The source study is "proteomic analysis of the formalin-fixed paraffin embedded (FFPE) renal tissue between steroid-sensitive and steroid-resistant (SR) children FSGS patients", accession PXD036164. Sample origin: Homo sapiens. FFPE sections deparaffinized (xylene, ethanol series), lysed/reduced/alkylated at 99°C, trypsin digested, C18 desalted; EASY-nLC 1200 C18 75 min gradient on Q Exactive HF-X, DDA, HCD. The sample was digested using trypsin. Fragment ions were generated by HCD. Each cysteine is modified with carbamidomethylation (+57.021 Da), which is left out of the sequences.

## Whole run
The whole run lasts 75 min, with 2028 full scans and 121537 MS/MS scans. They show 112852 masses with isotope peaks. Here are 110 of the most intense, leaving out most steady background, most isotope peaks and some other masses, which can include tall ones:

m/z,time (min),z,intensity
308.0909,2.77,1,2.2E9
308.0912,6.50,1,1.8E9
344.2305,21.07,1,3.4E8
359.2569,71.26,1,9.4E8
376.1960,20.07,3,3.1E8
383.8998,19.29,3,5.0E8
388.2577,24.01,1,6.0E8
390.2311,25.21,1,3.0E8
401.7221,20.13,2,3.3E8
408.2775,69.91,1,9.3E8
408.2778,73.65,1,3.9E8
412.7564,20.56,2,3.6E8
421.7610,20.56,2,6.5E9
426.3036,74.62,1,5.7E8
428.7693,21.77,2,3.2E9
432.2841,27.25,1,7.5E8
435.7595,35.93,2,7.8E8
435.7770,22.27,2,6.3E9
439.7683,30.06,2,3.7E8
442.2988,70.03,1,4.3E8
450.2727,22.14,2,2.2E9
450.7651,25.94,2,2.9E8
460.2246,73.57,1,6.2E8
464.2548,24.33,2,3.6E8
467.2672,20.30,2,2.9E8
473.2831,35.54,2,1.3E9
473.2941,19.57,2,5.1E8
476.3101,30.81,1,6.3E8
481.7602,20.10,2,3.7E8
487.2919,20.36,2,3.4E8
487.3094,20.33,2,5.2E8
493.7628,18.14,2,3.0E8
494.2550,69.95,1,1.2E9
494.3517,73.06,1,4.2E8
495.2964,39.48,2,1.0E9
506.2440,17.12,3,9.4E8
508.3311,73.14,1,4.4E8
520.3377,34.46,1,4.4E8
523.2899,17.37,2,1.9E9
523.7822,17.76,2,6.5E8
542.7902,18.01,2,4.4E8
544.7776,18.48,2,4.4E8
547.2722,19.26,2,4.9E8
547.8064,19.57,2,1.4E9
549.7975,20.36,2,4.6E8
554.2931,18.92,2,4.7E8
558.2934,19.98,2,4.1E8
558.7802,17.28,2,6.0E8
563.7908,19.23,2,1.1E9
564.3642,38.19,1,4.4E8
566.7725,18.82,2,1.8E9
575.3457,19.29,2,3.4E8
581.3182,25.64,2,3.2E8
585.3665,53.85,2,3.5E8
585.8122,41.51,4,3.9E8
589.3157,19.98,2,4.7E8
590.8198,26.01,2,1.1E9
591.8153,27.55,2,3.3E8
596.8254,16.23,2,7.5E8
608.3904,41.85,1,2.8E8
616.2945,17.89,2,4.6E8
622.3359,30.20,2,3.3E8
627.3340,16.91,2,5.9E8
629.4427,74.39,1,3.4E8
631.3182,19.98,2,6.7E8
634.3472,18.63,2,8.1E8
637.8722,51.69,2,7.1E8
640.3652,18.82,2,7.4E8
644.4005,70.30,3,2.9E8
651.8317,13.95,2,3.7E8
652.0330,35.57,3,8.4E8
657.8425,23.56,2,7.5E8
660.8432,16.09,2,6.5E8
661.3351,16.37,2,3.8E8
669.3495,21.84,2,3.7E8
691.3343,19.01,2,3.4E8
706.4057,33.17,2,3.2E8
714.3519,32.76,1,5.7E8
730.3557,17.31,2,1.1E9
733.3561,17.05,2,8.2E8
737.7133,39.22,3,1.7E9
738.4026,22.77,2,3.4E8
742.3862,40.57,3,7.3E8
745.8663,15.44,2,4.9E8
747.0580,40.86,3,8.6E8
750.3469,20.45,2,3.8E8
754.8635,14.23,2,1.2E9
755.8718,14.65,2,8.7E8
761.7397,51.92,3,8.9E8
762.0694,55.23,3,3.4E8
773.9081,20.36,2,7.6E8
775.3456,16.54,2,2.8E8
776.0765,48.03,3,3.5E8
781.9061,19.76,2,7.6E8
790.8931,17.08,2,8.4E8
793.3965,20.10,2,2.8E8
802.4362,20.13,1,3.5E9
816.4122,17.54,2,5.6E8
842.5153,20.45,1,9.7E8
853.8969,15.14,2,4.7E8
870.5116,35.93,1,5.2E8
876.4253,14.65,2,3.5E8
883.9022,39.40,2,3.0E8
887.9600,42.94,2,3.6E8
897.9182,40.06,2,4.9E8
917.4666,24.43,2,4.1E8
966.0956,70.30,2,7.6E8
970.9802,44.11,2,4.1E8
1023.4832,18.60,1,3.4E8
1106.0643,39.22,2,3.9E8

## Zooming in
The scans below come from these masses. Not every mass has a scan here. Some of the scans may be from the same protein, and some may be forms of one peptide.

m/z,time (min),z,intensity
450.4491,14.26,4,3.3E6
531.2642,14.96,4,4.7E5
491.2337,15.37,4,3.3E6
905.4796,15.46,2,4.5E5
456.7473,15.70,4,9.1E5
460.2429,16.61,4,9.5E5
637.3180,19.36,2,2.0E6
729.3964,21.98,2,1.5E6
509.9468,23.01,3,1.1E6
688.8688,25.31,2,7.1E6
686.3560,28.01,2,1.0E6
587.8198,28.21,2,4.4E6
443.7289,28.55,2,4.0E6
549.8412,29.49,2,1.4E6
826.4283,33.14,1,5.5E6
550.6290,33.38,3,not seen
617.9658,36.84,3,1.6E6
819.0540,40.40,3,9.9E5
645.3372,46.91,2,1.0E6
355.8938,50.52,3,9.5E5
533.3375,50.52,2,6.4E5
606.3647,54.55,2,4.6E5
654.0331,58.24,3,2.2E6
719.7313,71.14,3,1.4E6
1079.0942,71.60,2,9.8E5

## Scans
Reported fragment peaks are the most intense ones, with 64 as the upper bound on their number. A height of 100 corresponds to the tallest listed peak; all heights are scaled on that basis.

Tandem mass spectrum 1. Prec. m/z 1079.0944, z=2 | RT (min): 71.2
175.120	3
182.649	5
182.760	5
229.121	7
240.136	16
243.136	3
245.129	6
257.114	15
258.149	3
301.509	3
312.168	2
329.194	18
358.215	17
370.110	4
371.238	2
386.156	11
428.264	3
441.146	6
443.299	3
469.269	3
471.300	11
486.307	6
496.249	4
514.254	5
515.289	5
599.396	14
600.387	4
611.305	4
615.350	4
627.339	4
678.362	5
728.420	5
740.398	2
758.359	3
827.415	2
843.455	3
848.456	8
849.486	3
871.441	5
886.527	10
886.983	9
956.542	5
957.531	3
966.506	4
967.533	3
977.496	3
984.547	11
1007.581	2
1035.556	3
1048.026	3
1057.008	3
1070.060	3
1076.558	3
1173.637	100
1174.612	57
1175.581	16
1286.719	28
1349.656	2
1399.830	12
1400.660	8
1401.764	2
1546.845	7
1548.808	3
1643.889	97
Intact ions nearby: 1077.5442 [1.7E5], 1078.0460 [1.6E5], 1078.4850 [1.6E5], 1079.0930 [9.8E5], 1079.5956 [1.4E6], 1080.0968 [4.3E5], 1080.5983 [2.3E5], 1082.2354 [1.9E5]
Peak identities:
| m/z | ion |
|---|---|
| 175.12 | y1 |
| 329.19 | y3 |
| 428.26 | y4 |
| 515.29 | y5 |
| 678.36 | y6 |
| 848.46 | y8 |
| 977.50 | y9 |
| 1076.56 | y10 |
| 1173.64 | y11 |
| 1286.72 | y12 |
| 1546.85 | y14 |
| 1643.89 | y15 |
| 1007.58 | y18²⁺ |
| 257.11 | b2 |
| 386.16 | b3 |
| 514.25 | b4 |
| 611.31 | b5 |
| 758.36 | b6 |
| 871.44 | b7 |
| 984.55 | b8 |
| 740.40 | b13²⁺ |
| 312.17 | y3-NH3 |
| 496.25 | b4-H2O |
| 967.53 | b8-NH3 |
| 229.12 | a2 |
| 956.54 | a8 |
| 1070.06 | p-H2O²⁺ |
| 243.14 | internal LE |
| 245.13 | internal PF |
| 358.22 | internal PFL |
| 471.30 | internal PFLL |
| 486.31 | internal KPFL |
Potential peptides: {"[Formyl]-DLEKPFLLPVEAVYSVPGR": "85%", "something unlisted": "15%"}
Protein: Elongation factor Tu, mitochondrial (TUFM, P49411)

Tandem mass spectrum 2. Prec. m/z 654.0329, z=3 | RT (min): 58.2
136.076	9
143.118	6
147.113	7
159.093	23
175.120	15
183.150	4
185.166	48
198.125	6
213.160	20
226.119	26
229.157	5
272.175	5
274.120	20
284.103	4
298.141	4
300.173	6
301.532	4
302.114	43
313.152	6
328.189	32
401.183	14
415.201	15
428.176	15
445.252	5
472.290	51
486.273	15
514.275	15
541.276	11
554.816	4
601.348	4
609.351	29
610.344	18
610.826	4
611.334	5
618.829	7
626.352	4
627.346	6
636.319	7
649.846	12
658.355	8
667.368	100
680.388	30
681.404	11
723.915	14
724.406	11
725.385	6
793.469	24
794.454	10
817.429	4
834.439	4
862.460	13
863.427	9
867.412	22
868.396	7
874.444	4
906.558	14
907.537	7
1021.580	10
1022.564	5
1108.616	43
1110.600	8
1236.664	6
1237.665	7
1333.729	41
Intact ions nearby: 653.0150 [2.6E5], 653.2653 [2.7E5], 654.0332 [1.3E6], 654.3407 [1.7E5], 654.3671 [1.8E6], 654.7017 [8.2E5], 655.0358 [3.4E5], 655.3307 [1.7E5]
Peak identities:
| m/z | ion |
|---|---|
| 175.12 | y1 |
| 472.29 | y4 |
| 609.35 | y5 |
| 680.39 | y6 |
| 793.47 | y7 |
| 906.56 | y8 |
| 1021.58 | y9 |
| 1108.62 | y10 |
| 554.82 | y10²⁺ |
| 1236.66 | y11 |
| 1333.73 | y12 |
| 667.37 | y12²⁺ |
| 723.92 | y13²⁺ |
| 213.16 | b2 |
| 328.19 | b3 |
| 514.28 | b4 |
| 627.35 | b5 |
| 724.41 | b6 |
| 658.36 | y12-H2O²⁺ |
| 185.17 | a2 |
| 486.27 | a4 |
| 198.13 | internal PQ-CO |
| 226.12 | internal PQ |
| 272.18 | internal WL-CO |
| 274.12 | internal DW-CO |
| 300.17 | internal WL |
| 302.11 | internal DW |
| 313.15 | internal PQS |
| 401.18 | internal VDW |
| 415.20 | internal DWL |
| 428.18 | internal PQSD |
| 159.09 | imm W |
| 1237.67 | y11 M+1 |
Potential peptides: {"IVDWLPQSDLLAHPSIR": "99%"}
Protein: UDP-glucuronosyltransferase 3A1 (UGT3A1, Q6NUS8) (or a close relative)

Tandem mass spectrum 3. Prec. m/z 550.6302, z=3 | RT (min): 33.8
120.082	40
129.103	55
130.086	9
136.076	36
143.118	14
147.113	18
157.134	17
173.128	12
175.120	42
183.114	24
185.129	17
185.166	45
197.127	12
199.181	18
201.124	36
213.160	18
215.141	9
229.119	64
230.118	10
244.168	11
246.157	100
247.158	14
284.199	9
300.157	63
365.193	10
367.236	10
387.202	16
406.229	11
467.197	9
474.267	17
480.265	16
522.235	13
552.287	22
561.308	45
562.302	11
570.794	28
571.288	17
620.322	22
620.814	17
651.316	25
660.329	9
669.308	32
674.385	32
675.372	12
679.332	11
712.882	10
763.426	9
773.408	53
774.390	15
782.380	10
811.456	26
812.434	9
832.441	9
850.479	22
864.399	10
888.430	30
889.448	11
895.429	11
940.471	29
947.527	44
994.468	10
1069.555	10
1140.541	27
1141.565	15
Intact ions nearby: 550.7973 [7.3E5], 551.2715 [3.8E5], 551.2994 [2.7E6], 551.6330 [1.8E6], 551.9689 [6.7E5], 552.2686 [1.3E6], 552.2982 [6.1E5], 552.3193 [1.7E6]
Peak identities:
| m/z | ion |
|---|---|
| 175.12 | y1 |
| 246.16 | y2 |
| 284.20 | b3 |
| 143.12 | a2 |
| 136.08 | imm Y |
Potential peptides: {"LGLQYSQGLVSGSNAR": "60%", "something unlisted": "40%"}
Protein: Translation initiation factor eIF2B subunit delta (EIF2B4, Q9UI10), if the peptide is right

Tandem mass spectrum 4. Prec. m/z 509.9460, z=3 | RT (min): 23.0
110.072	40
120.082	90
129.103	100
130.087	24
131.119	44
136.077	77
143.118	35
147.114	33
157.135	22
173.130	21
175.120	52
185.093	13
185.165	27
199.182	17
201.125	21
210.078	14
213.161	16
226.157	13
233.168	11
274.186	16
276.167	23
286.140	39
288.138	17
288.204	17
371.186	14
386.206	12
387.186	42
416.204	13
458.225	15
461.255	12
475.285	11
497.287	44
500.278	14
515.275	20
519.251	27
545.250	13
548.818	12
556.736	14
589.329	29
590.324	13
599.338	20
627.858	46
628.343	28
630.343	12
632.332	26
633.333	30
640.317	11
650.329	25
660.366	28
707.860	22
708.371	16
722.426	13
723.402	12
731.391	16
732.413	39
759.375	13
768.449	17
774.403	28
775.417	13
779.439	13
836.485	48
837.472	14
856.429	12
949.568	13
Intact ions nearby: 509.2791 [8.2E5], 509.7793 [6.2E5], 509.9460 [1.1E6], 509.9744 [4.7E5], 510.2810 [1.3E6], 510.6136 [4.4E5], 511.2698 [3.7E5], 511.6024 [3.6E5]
Peak identities:
| m/z | ion |
|---|---|
| 175.12 | y1 |
| 497.29 | y4 |
| 722.43 | y6 |
| 779.44 | y7 |
| 836.49 | y8 |
| 949.57 | y9 |
| 475.29 | y9²⁺ |
| 548.82 | y10²⁺ |
| 599.34 | y11²⁺ |
| 627.86 | y12²⁺ |
| 707.86 | y13²⁺ |
| 590.32 | y11-H2O²⁺ |
| 120.08 | imm F |
Potential peptides: {"LCGTFLGGPKPPQR": "99%"}
Protein: Cathepsin B (CTSB, P07858)

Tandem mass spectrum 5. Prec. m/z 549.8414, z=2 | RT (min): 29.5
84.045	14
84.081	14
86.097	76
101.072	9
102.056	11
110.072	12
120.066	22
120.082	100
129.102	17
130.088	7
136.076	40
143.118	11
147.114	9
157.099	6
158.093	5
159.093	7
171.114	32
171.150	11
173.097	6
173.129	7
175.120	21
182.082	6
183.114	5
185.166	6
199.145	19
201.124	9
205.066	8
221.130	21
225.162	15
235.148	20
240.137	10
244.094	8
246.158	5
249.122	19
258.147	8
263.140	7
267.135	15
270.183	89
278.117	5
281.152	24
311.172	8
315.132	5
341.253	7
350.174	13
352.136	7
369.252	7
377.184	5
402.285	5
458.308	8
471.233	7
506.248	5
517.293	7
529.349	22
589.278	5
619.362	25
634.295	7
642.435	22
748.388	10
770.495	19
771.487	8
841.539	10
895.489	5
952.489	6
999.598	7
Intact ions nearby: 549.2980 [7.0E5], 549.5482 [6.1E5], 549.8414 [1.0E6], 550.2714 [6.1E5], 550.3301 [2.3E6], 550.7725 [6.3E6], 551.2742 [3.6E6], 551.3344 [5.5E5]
Peak identities:
| m/z | ion |
|---|---|
| 175.12 | y1 |
| 246.16 | y2 |
| 458.31 | y4 |
| 529.35 | y5 |
| 642.44 | y6 |
| 770.50 | y7 |
| 841.54 | y8 |
| 999.60 | y10 |
| 157.10 | b2 |
| 258.15 | b3 |
| 158.09 | y1-NH3 |
| 240.14 | b3-H2O |
| 311.17 | b4-H2O |
| 129.10 | a2 |
| 84.05 | imm Q-NH3 |
| 86.10 | imm L/I |
| 101.07 | imm Q |
Potential peptides: {"VGTAQLALVAR": "99%"}
Protein: Translation initiation factor eIF2B subunit delta (EIF2B4, Q9UI10)

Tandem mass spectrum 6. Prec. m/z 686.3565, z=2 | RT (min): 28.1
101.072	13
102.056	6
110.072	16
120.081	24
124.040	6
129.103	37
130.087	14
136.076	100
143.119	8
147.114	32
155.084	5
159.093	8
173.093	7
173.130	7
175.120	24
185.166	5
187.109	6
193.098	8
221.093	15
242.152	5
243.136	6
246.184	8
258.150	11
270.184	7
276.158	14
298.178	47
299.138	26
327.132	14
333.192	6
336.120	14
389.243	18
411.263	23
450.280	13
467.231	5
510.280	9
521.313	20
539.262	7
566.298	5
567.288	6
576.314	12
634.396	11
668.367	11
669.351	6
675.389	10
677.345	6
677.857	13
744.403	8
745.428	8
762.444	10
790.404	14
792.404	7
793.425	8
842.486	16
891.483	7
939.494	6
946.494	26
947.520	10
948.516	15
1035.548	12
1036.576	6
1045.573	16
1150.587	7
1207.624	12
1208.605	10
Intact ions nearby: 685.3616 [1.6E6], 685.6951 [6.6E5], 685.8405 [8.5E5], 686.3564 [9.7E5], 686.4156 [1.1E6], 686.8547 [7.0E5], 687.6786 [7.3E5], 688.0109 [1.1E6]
Peak identities:
| m/z | ion |
|---|---|
| 175.12 | y1 |
| 576.31 | y6 |
| 675.39 | y7 |
| 790.40 | y8 |
| 946.49 | y10 |
| 1045.57 | y11 |
| 1208.61 | y12 |
| 327.13 | b2 |
| 299.14 | a2 |
| 677.35 | p-H2O²⁺ |
| 136.08 | imm Y |
Potential peptides: {"YYVGVDVGTGSVR": "99%"}
Protein: FGGY carbohydrate kinase domain-containing protein (FGGY, Q96C11)
Further peaks fit a co-eluting peptide: YGDSGEQIAGFVK (2+, m/z 685.84): y1 147.11, b2 221.09, y2 246.18, b3 336.12, y6 634.40, y9 948.52, y10 1035.55

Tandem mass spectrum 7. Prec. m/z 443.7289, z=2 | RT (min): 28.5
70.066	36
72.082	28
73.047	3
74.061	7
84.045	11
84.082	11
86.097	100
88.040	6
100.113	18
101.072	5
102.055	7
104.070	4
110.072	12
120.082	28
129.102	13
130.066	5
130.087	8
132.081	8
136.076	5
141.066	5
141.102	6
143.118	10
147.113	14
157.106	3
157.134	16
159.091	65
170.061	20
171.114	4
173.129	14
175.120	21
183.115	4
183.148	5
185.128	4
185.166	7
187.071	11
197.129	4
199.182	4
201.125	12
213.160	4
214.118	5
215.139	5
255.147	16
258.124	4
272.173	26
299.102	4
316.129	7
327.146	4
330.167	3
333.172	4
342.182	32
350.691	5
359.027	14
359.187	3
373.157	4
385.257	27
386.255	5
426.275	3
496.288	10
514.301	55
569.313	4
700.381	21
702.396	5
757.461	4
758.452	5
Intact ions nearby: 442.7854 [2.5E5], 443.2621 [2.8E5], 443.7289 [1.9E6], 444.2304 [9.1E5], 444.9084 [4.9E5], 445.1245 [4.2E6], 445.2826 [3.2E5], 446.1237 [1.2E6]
Peak identities:
| m/z | ion |
|---|---|
| 175.12 | y1 |
| 272.17 | y2 |
| 385.26 | y3 |
| 514.30 | y4 |
| 700.38 | y5 |
| 350.69 | y5²⁺ |
| 187.07 | b2 |
| 255.15 | y2-NH3 |
| 496.29 | y4-H2O |
| 342.18 | y5-NH3²⁺ |
| 88.04 | a1 |
| 258.12 | internal AW |
| 316.13 | internal WE |
| 70.07 | imm P |
| 84.05 | imm E-H2O |
| 86.10 | imm L/I |
| 102.06 | imm E |
| 159.09 | imm W |
Potential peptides: {"DAWEIPR": "99%"}
Protein: Proto-oncogene tyrosine-protein kinase Src (SRC, P12931) (or a close relative)

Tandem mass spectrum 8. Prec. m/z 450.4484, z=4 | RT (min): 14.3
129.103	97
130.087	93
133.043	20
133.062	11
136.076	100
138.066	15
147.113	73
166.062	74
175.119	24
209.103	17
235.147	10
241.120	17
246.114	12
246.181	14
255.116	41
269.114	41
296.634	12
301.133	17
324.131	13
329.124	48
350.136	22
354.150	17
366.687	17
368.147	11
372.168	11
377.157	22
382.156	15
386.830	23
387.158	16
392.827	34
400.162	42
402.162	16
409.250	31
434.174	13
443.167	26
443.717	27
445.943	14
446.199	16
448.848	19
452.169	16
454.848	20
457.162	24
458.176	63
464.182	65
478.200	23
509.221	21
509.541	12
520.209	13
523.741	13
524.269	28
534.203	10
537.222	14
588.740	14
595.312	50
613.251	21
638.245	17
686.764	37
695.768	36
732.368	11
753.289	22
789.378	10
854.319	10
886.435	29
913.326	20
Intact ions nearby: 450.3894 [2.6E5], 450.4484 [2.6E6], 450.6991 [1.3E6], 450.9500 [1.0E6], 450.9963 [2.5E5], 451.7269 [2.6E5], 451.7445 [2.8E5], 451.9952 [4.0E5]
Peak identities:
| m/z | ion |
|---|---|
| 147.11 | y1 |
| 246.18 | y2 |
| 409.25 | y3 |
| 524.27 | y4 |
| 595.31 | y5 |
| 732.37 | y6 |
| 366.69 | y6²⁺ |
| 789.38 | y7 |
| 886.44 | y8 |
| 443.72 | y8²⁺ |
| 523.74 | y9²⁺ |
| 166.06 | b1 |
| 329.12 | b2 |
| 400.16 | b3 |
| 537.22 | b4 |
| 269.11 | b4²⁺ |
| 753.29 | b6 |
| 377.16 | b6²⁺ |
| 913.33 | b7 |
| 457.16 | b7²⁺ |
| 534.20 | b9²⁺ |
| 402.16 | b10³⁺ |
| 638.25 | b11²⁺ |
| 695.77 | b12²⁺ |
| 464.18 | b12³⁺ |
| 129.10 | y1-H2O |
| 130.09 | y1-NH3 |
| 382.16 | b3-H2O |
| 368.15 | b6-H2O²⁺ |
| 686.76 | b12-H2O²⁺ |
| 138.07 | a1 |
| 301.13 | a2 |
| 372.17 | a3 |
| 445.94 | p-H2O⁴⁺ |
| 209.10 | internal AH |
| 324.13 | internal HAD |
| 350.14 | internal ADY |
| 452.17 | internal CPGH |
| 133.04 | imm C(cam) |
| 136.08 | imm Y |
Potential peptides: {"[Formyl]-HYAHTDCPGHADYVK": "90%"}
Protein: Elongation factor Tu, mitochondrial (TUFM, P49411)

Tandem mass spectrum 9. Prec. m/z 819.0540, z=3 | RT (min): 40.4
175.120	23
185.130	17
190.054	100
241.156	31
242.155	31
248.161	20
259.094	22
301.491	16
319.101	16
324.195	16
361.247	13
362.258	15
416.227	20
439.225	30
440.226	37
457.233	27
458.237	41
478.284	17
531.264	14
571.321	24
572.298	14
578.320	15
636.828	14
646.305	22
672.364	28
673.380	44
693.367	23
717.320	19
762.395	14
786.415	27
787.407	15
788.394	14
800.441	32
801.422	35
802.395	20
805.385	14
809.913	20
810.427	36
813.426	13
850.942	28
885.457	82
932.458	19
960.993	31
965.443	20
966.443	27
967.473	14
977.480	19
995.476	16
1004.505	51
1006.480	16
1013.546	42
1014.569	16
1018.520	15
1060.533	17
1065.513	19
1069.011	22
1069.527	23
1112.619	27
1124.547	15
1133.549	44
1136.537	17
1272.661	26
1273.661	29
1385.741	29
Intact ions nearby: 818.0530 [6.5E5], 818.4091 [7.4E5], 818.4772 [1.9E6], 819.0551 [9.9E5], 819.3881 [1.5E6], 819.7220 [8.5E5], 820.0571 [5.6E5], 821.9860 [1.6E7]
Peak identities:
| m/z | ion |
|---|---|
| 175.12 | y1 |
| 673.38 | y5 |
| 788.39 | y6 |
| 885.46 | y7 |
| 1013.55 | y8 |
| 1112.62 | y9 |
| 1272.66 | y10 |
| 636.83 | y10²⁺ |
| 1385.74 | y11 |
| 693.37 | y11²⁺ |
| 786.42 | y13²⁺ |
| 850.94 | y14²⁺ |
| 932.46 | y15²⁺ |
| 960.99 | y16²⁺ |
| 1004.51 | y17²⁺ |
| 1069.01 | y18²⁺ |
| 1133.55 | y19²⁺ |
| 190.05 | b1 |
| 319.10 | b2 |
| 1124.55 | y19-H2O²⁺ |
| 259.09 | internal EE |
| 1273.66 | y10 M+1 |
Potential peptides: {"[Acetyl]-M[Oxidation]EESGYESVLCVKPDVHVYR": "99%"}
Protein: Adaptin ear-binding coat-associated protein 2 (NECAP2, Q9NVZ3)

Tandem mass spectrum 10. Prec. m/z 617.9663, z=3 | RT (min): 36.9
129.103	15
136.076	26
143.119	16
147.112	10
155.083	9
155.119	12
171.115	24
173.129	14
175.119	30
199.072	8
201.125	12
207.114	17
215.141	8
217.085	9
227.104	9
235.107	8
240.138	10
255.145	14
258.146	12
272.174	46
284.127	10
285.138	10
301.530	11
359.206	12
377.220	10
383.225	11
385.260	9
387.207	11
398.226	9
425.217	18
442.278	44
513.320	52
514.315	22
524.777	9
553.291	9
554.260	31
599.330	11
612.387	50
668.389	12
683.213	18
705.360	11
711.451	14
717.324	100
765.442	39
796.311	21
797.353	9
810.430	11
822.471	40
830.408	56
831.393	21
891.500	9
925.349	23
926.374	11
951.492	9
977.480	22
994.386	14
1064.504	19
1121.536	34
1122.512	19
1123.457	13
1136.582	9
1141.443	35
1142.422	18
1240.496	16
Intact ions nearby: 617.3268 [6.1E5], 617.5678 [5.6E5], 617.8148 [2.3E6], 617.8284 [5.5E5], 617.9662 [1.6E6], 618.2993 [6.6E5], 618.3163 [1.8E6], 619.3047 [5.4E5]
Peak identities: nothing assigned
Potential peptides: unknown

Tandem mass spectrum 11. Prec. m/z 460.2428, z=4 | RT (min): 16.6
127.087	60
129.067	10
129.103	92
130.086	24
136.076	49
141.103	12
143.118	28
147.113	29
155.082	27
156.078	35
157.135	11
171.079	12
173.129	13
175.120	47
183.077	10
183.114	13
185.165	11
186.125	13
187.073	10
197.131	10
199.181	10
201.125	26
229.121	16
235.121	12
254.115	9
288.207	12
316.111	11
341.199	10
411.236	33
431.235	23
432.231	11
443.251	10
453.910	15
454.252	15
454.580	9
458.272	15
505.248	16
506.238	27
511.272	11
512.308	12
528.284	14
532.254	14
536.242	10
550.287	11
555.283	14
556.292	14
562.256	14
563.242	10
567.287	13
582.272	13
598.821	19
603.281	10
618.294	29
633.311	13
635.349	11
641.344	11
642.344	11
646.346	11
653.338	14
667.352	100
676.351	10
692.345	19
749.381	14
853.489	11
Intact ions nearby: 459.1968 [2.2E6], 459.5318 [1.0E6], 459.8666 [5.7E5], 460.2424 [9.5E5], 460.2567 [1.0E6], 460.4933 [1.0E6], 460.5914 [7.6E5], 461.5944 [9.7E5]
Peak identities:
| m/z | ion |
|---|---|
| 147.11 | y1 |
| 341.20 | y3 |
| 555.28 | y5 |
| 692.35 | y6 |
| 749.38 | y7 |
| 506.24 | b4 |
| 129.10 | y1-H2O |
| 130.09 | y1-NH3 |
| 186.13 | y2-H2O |
| 254.12 | b2-H2O |
| 633.31 | b12-H2O²⁺ |
Potential peptides: {"[Formyl]-DKPHVNVGTIGHVDHGK": "30%", "DK[Formyl]PHVNVGTIGHVDHGK": "10%", "something unlisted": "60%"}
Protein: Elongation factor Tu, mitochondrial (TUFM, P49411), if the peptide is right

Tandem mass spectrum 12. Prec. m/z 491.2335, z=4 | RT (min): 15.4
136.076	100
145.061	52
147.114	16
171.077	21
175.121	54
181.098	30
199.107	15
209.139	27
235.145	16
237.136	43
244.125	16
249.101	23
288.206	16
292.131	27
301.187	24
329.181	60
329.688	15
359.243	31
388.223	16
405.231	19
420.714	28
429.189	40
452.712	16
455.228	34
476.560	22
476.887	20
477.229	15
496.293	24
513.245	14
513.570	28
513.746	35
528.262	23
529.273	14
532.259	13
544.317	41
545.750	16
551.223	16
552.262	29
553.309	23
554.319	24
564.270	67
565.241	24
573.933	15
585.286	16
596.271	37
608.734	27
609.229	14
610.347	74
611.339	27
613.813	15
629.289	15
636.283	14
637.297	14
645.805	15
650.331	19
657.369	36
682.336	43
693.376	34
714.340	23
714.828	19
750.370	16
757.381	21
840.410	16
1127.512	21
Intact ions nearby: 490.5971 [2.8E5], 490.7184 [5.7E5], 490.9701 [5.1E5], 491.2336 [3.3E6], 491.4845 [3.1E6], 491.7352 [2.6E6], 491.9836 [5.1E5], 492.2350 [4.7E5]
Peak identities:
| m/z | ion |
|---|---|
| 175.12 | y1 |
| 288.21 | y2 |
| 359.24 | y3 |
| 496.29 | y4 |
| 610.35 | y6 |
| 757.38 | y7 |
| 452.71 | y8²⁺ |
| 545.75 | y10²⁺ |
| 596.27 | y11²⁺ |
| 645.81 | y12²⁺ |
| 714.34 | y13²⁺ |
| 476.56 | y13³⁺ |
| 145.06 | b2 |
| 244.13 | b3 |
| 420.71 | y8-CH4SO²⁺ |
| 513.75 | y10-CH4SO²⁺ |
| 564.27 | y11-CH4SO²⁺ |
| 637.30 | y12-NH3²⁺ |
| 682.34 | y13-CH4SO²⁺ |
| 429.19 | internal YQH |
| 528.26 | internal VYQH |
| 136.08 | imm Y |
Potential peptides: {"SGVYQHVTGEM[Oxidation]M[Oxidation]GGHAIR": "99%"}
Protein: Cathepsin B (CTSB, P07858)

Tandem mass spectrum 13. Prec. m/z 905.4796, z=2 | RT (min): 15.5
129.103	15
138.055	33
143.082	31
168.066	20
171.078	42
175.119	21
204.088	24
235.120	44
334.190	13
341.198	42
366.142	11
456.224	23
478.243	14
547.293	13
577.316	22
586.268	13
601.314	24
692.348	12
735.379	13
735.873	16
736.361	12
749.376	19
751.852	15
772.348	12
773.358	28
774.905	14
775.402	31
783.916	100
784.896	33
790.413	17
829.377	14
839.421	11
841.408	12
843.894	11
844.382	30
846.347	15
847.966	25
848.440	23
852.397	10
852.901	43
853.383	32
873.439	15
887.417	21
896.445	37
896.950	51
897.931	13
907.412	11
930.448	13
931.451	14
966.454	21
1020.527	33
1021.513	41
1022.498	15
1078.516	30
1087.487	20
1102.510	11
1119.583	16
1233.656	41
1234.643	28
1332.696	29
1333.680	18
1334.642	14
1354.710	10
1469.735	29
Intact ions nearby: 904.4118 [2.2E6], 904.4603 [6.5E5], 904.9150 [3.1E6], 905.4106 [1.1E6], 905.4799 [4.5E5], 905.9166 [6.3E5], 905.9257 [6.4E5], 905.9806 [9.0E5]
Peak identities:
| m/z | ion |
|---|---|
| 341.20 | y3 |
| 456.22 | y4 |
| 692.35 | y6 |
| 749.38 | y7 |
| 1020.53 | y10 |
| 1119.58 | y11 |
| 1233.66 | y12 |
| 1332.70 | y13 |
| 783.92 | y15²⁺ |
| 847.97 | y16²⁺ |
| 478.24 | b4 |
| 577.32 | b5 |
| 790.41 | b7 |
| 1354.71 | b13 |
| 1469.74 | b14 |
| 735.38 | b14²⁺ |
| 129.10 | y1-H2O |
| 774.91 | y15-H2O²⁺ |
| 775.40 | y15-NH3²⁺ |
| 931.45 | b9-NH3 |
| 896.95 | p-NH3²⁺ |
| 334.19 | internal PHV |
Potential peptides: {"DKPHVNVGTIGHVDHGK": "99%"}
Protein: Elongation factor Tu, mitochondrial (TUFM, P49411)

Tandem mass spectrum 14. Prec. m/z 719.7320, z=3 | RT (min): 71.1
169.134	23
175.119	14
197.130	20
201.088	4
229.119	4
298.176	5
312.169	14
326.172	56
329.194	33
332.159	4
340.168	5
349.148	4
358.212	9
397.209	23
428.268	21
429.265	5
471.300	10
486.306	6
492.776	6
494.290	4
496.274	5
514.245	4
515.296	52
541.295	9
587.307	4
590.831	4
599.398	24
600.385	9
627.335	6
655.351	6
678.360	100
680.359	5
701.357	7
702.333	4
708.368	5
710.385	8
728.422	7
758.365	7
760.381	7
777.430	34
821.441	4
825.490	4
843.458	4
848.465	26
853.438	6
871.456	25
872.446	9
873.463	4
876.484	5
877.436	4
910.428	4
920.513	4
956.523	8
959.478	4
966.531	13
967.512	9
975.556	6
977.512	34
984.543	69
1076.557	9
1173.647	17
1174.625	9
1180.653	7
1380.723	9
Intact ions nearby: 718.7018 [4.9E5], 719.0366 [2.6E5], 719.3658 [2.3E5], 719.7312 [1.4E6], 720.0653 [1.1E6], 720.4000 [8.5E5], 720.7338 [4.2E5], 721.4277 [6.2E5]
Same neutral mass and time as scan 1, whose y3, y4, y5, y6, y8, y9, y10 and y11 recur. So this is probably the same peptide, although on its own this scan gives no match.
Peak identities: nothing assigned
Potential peptides: unknown

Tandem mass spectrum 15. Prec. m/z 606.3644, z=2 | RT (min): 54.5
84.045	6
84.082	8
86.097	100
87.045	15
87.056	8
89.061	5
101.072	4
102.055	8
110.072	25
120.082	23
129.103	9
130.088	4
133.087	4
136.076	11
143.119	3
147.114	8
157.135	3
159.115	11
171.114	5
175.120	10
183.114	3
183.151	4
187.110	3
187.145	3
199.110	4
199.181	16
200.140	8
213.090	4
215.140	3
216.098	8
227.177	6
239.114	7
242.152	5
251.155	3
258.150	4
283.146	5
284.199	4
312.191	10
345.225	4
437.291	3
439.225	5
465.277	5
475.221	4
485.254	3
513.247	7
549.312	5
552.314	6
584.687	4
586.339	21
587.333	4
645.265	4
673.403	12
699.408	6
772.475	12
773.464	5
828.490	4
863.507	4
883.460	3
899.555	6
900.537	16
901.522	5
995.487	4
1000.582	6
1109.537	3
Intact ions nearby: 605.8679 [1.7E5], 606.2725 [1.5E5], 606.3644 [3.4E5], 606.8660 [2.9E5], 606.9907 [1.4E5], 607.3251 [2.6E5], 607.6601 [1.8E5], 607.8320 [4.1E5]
Peak identities:
| m/z | ion |
|---|---|
| 175.12 | y1 |
| 345.23 | y3 |
| 673.40 | y6 |
| 772.48 | y7 |
| 900.54 | y8 |
| 199.11 | b2 |
| 312.19 | b3 |
| 171.11 | a2 |
| 284.20 | a3 |
| 84.05 | imm Q-NH3 |
| 86.10 | imm L/I |
| 101.07 | imm Q |
Potential peptides: {"[Formyl]-AVIQVSQIVAR": "85%", "something unlisted": "15%"}
Protein: L-xylulose reductase (DCXR, Q7Z4W1)

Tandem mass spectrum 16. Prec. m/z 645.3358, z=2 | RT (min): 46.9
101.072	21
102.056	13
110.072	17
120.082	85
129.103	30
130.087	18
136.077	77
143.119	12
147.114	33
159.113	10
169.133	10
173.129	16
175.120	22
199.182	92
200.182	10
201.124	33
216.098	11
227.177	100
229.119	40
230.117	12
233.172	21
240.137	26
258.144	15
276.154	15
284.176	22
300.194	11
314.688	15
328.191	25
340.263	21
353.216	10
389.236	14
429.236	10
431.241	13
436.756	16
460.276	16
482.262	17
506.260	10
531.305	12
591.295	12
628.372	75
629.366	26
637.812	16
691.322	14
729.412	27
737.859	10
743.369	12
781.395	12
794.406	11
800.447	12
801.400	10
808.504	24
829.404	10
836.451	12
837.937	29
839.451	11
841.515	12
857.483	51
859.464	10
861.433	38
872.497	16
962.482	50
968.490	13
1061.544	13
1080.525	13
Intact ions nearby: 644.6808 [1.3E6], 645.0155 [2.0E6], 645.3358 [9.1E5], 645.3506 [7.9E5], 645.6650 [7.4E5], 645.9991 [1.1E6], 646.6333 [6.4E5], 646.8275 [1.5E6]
Peak identities:
| m/z | ion |
|---|---|
| 147.11 | y1 |
| 284.18 | y2 |
| 431.24 | y3 |
| 691.32 | y5 |
| 861.43 | y7 |
| 962.48 | y8 |
| 1061.54 | y9 |
| 229.12 | b2 |
| 328.19 | b3 |
| 429.24 | b4 |
| 129.10 | y1-H2O |
| 130.09 | y1-NH3 |
| 102.06 | a1 |
| 201.12 | a2 |
| 300.19 | a3 |
| 240.14 | internal VTG-H2O |
| 258.14 | internal VTG |
| 110.07 | imm H |
| 120.08 | imm F |
Potential peptides: {"[Formyl]-TVVTGIEMFHK": "75%", "something unlisted": "25%"}
Protein: Elongation factor Tu, mitochondrial (TUFM, P49411), if the peptide is right

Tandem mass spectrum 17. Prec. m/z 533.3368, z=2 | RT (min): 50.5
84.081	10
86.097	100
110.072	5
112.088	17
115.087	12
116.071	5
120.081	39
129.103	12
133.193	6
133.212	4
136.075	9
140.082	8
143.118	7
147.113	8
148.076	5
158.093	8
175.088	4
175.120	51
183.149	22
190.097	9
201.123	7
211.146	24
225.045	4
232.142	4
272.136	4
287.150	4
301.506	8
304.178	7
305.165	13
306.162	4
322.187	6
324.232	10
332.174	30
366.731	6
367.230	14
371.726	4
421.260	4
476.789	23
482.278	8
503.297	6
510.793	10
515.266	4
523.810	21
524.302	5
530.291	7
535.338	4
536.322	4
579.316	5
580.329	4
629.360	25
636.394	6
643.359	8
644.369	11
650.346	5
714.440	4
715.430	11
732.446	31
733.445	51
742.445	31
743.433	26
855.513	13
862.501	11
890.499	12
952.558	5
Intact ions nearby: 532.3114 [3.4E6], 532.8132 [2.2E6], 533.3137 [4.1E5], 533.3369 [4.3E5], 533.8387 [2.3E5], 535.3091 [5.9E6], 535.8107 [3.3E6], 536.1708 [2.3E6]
Peak identities:
| m/z | ion |
|---|---|
| 175.12 | y1 |
| 232.14 | y2 |
| 482.28 | y4 |
| 629.36 | y5 |
| 742.45 | y6 |
| 371.73 | y6²⁺ |
| 855.51 | y7 |
| 476.79 | y8²⁺ |
| 211.15 | b2 |
| 324.23 | b3 |
| 158.09 | y1-NH3 |
| 183.15 | a2 |
| 86.10 | imm L/I |
| 110.07 | imm H |
| 112.09 | imm R-NH3 |
| 120.08 | imm F |
Potential peptides: {"LPLIFHLGR": "99%"}
Protein: N-acetylgalactosamine-6-sulfatase (GALNS, P34059)

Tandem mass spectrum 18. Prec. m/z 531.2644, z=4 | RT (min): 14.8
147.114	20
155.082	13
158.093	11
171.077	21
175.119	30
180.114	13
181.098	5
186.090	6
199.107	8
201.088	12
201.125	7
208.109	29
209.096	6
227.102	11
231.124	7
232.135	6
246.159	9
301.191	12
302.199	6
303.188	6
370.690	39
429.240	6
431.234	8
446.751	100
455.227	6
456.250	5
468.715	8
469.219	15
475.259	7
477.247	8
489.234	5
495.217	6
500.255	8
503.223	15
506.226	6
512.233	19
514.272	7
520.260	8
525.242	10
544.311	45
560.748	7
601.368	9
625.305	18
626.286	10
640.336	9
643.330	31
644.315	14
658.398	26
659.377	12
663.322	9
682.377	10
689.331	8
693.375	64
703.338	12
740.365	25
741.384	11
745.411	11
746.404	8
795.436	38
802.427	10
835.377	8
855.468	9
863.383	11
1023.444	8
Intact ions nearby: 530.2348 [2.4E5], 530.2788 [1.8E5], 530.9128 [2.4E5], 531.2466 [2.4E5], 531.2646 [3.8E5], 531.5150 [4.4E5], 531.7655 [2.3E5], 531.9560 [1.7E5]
Peak identities:
| m/z | ion |
|---|---|
| 147.11 | y1 |
| 601.37 | y7 |
| 301.19 | y7²⁺ |
| 658.40 | y8 |
| 745.41 | y9 |
| 802.43 | y10 |
| 663.32 | b7 |
| 468.72 | b10²⁺ |
| 1023.44 | b11 |
| 512.23 | b11²⁺ |
| 560.75 | b12²⁺ |
| 855.47 | y11-H2O |
| 503.22 | b11-H2O²⁺ |
Potential peptides: {"KHPGGGESDASPEAGSGGGGVALK": "90%"}
Protein: Large neutral amino acids transporter small subunit 2 (SLC7A8, Q9UHI5)

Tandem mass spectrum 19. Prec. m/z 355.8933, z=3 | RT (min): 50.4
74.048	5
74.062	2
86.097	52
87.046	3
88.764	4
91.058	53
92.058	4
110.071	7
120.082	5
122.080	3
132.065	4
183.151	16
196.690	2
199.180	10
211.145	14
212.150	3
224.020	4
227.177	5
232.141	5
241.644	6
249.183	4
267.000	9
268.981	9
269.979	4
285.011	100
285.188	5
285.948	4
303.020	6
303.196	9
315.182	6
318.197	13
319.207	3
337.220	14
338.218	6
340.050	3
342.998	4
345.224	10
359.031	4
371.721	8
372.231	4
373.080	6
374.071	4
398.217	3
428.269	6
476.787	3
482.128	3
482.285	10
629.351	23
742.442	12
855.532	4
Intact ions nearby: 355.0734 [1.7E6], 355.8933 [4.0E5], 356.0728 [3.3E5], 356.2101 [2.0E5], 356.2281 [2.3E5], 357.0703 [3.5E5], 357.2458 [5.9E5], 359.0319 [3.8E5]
Same neutral mass as scan 17, in a different charge state and at about the same time. The peaks in common include that scan's b2, y2, y4, y5, y6, y6²⁺, y7 and y8²⁺.
Peak identities:
| m/z | ion |
|---|---|
| 232.14 | y2 |
| 345.22 | y3 |
| 482.29 | y4 |
| 241.64 | y4²⁺ |
| 629.35 | y5 |
| 315.18 | y5²⁺ |
| 742.44 | y6 |
| 371.72 | y6²⁺ |
| 855.53 | y7 |
| 428.27 | y7²⁺ |
| 476.79 | y8²⁺ |
| 318.20 | y8³⁺ |
| 211.15 | b2 |
| 183.15 | a2 |
| 398.22 | internal IFH |
| 86.10 | imm L/I |
| 110.07 | imm H |
| 120.08 | imm F |
| 212.15 | b2 M+1 |
Potential peptides: {"LPLIFHLGR": "99%"}
Protein: N-acetylgalactosamine-6-sulfatase (GALNS, P34059)

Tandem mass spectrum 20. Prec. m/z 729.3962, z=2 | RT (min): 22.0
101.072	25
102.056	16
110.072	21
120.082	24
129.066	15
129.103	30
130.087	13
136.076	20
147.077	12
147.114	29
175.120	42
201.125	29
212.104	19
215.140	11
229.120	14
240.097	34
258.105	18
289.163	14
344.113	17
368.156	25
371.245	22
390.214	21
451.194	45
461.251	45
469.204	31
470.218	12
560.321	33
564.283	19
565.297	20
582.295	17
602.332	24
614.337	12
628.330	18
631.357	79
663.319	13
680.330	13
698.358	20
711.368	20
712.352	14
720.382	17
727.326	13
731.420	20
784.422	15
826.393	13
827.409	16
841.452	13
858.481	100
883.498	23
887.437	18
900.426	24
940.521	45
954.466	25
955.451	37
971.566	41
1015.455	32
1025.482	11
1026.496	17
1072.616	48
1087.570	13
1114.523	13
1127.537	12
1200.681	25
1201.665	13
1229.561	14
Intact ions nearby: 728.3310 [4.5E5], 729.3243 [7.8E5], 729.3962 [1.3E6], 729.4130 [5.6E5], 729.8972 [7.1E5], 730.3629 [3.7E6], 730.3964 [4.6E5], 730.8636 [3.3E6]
Peak identities:
| m/z | ion |
|---|---|
| 175.12 | y1 |
| 289.16 | y3 |
| 390.21 | y4 |
| 461.25 | y5 |
| 560.32 | y6 |
| 631.36 | y7 |
| 858.48 | y9 |
| 971.57 | y10 |
| 1072.62 | y11 |
| 1200.68 | y12 |
| 258.11 | b2 |
| 614.34 | y7-NH3 |
| 841.45 | y9-NH3 |
| 240.10 | b2-H2O |
| 368.16 | b3-H2O |
| 469.20 | b4-H2O |
| 582.30 | b5-H2O |
| 102.06 | a1 |
| 720.38 | p-H2O²⁺ |
| 215.14 | internal TL |
| 101.07 | imm Q |
Potential peptides: {"EQQTLQVAVATGGR": "99%"}
Protein: Hexokinase-3 (HK3, P52790)

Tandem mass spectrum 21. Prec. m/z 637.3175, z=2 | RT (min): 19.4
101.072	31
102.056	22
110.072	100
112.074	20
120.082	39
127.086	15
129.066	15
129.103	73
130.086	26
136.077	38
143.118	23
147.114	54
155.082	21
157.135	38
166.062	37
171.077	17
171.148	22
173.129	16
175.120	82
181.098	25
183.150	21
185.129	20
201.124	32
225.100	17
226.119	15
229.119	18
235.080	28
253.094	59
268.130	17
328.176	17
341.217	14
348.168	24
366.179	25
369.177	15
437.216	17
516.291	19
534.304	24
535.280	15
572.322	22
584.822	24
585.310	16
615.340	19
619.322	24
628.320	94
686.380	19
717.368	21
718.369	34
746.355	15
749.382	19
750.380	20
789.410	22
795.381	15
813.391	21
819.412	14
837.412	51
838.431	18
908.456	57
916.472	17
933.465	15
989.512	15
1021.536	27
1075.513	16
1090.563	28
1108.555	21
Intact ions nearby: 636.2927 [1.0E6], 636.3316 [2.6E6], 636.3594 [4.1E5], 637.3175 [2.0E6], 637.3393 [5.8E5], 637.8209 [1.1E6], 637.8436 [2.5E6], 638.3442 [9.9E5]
Peak identities:
| m/z | ion |
|---|---|
| 175.12 | y1 |
| 534.30 | y4 |
| 750.38 | y6 |
| 837.41 | y7 |
| 908.46 | y8 |
| 1021.54 | y9 |
| 166.06 | b1 |
| 253.09 | b2 |
| 366.18 | b3 |
| 437.22 | b4 |
| 1090.56 | y10-H2O |
| 235.08 | b2-H2O |
| 348.17 | b3-H2O |
| 225.10 | a2 |
| 102.06 | imm E |
| 110.07 | imm H |
| 136.08 | imm Y |
Potential peptides: {"[Formyl]-HSLASSEYPVR": "85%", "something unlisted": "15%"}
Protein: Galactokinase (GALK1, P51570)

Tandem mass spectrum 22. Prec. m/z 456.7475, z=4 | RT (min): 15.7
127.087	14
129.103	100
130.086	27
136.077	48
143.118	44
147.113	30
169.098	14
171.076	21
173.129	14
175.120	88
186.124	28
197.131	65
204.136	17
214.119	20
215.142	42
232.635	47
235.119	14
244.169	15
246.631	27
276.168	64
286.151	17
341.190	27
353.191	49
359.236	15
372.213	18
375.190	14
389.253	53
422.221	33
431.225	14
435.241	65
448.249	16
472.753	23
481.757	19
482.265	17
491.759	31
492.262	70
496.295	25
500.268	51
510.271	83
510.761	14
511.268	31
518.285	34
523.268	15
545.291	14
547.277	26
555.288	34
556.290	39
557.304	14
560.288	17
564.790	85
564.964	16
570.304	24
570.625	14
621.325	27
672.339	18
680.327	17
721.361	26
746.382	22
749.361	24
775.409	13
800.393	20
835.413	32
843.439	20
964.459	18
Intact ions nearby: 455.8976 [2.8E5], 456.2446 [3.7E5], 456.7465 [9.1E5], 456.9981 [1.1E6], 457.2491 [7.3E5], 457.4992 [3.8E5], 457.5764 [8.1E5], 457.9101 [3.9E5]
Peak identities: nothing assigned
Potential peptides: no reliable match

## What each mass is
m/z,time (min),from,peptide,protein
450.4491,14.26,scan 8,[Formyl]-HYAHTDCPGHADYVK,TUFM
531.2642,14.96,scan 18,KHPGGGESDASPEAGSGGGGVALK,SLC7A8
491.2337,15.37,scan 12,SGVYQHVTGEM[Oxidation]M[Oxidation]GGHAIR,CTSB
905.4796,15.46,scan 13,DKPHVNVGTIGHVDHGK,TUFM
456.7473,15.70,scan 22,unknown,-
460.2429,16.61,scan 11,[Formyl]-DKPHVNVGTIGHVDHGK (only a guess),"TUFM, if the peptide is right"
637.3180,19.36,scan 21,[Formyl]-HSLASSEYPVR,GALK1
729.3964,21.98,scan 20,EQQTLQVAVATGGR,HK3
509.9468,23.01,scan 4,LCGTFLGGPKPPQR,CTSB
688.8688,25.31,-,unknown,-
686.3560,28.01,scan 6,YYVGVDVGTGSVR,FGGY
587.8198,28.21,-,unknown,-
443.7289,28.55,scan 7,DAWEIPR,SRC (or a close relative)
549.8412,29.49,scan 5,VGTAQLALVAR,EIF2B4
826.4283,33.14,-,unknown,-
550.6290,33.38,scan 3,LGLQYSQGLVSGSNAR (uncertain),"EIF2B4, if the peptide is right"
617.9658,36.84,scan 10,unknown,-
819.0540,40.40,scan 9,[Acetyl]-M[Oxidation]EESGYESVLCVKPDVHVYR,NECAP2
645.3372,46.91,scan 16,[Formyl]-TVVTGIEMFHK (uncertain),"TUFM, if the peptide is right"
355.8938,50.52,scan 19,LPLIFHLGR,GALNS
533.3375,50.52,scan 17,LPLIFHLGR,GALNS
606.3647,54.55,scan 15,[Formyl]-AVIQVSQIVAR,DCXR
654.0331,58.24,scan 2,IVDWLPQSDLLAHPSIR,UGT3A1 (or a close relative)
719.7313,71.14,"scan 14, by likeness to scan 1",[Formyl]-DLEKPFLLPVEAVYSVPGR,TUFM
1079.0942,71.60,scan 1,[Formyl]-DLEKPFLLPVEAVYSVPGR,TUFM

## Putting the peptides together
- Scans 1, 8 and 13: 3 peptides of Elongation factor Tu, mitochondrial (TUFM, P49411). These scans cover residues 57-73, 124-138 and 256-274 of its 455 residues. Scans 11 and 16 may belong here too.
- Scans 4 and 12: 2 peptides of Cathepsin B (CTSB, P07858). These scans cover residues 58-71 and 264-281 of its 339 residues.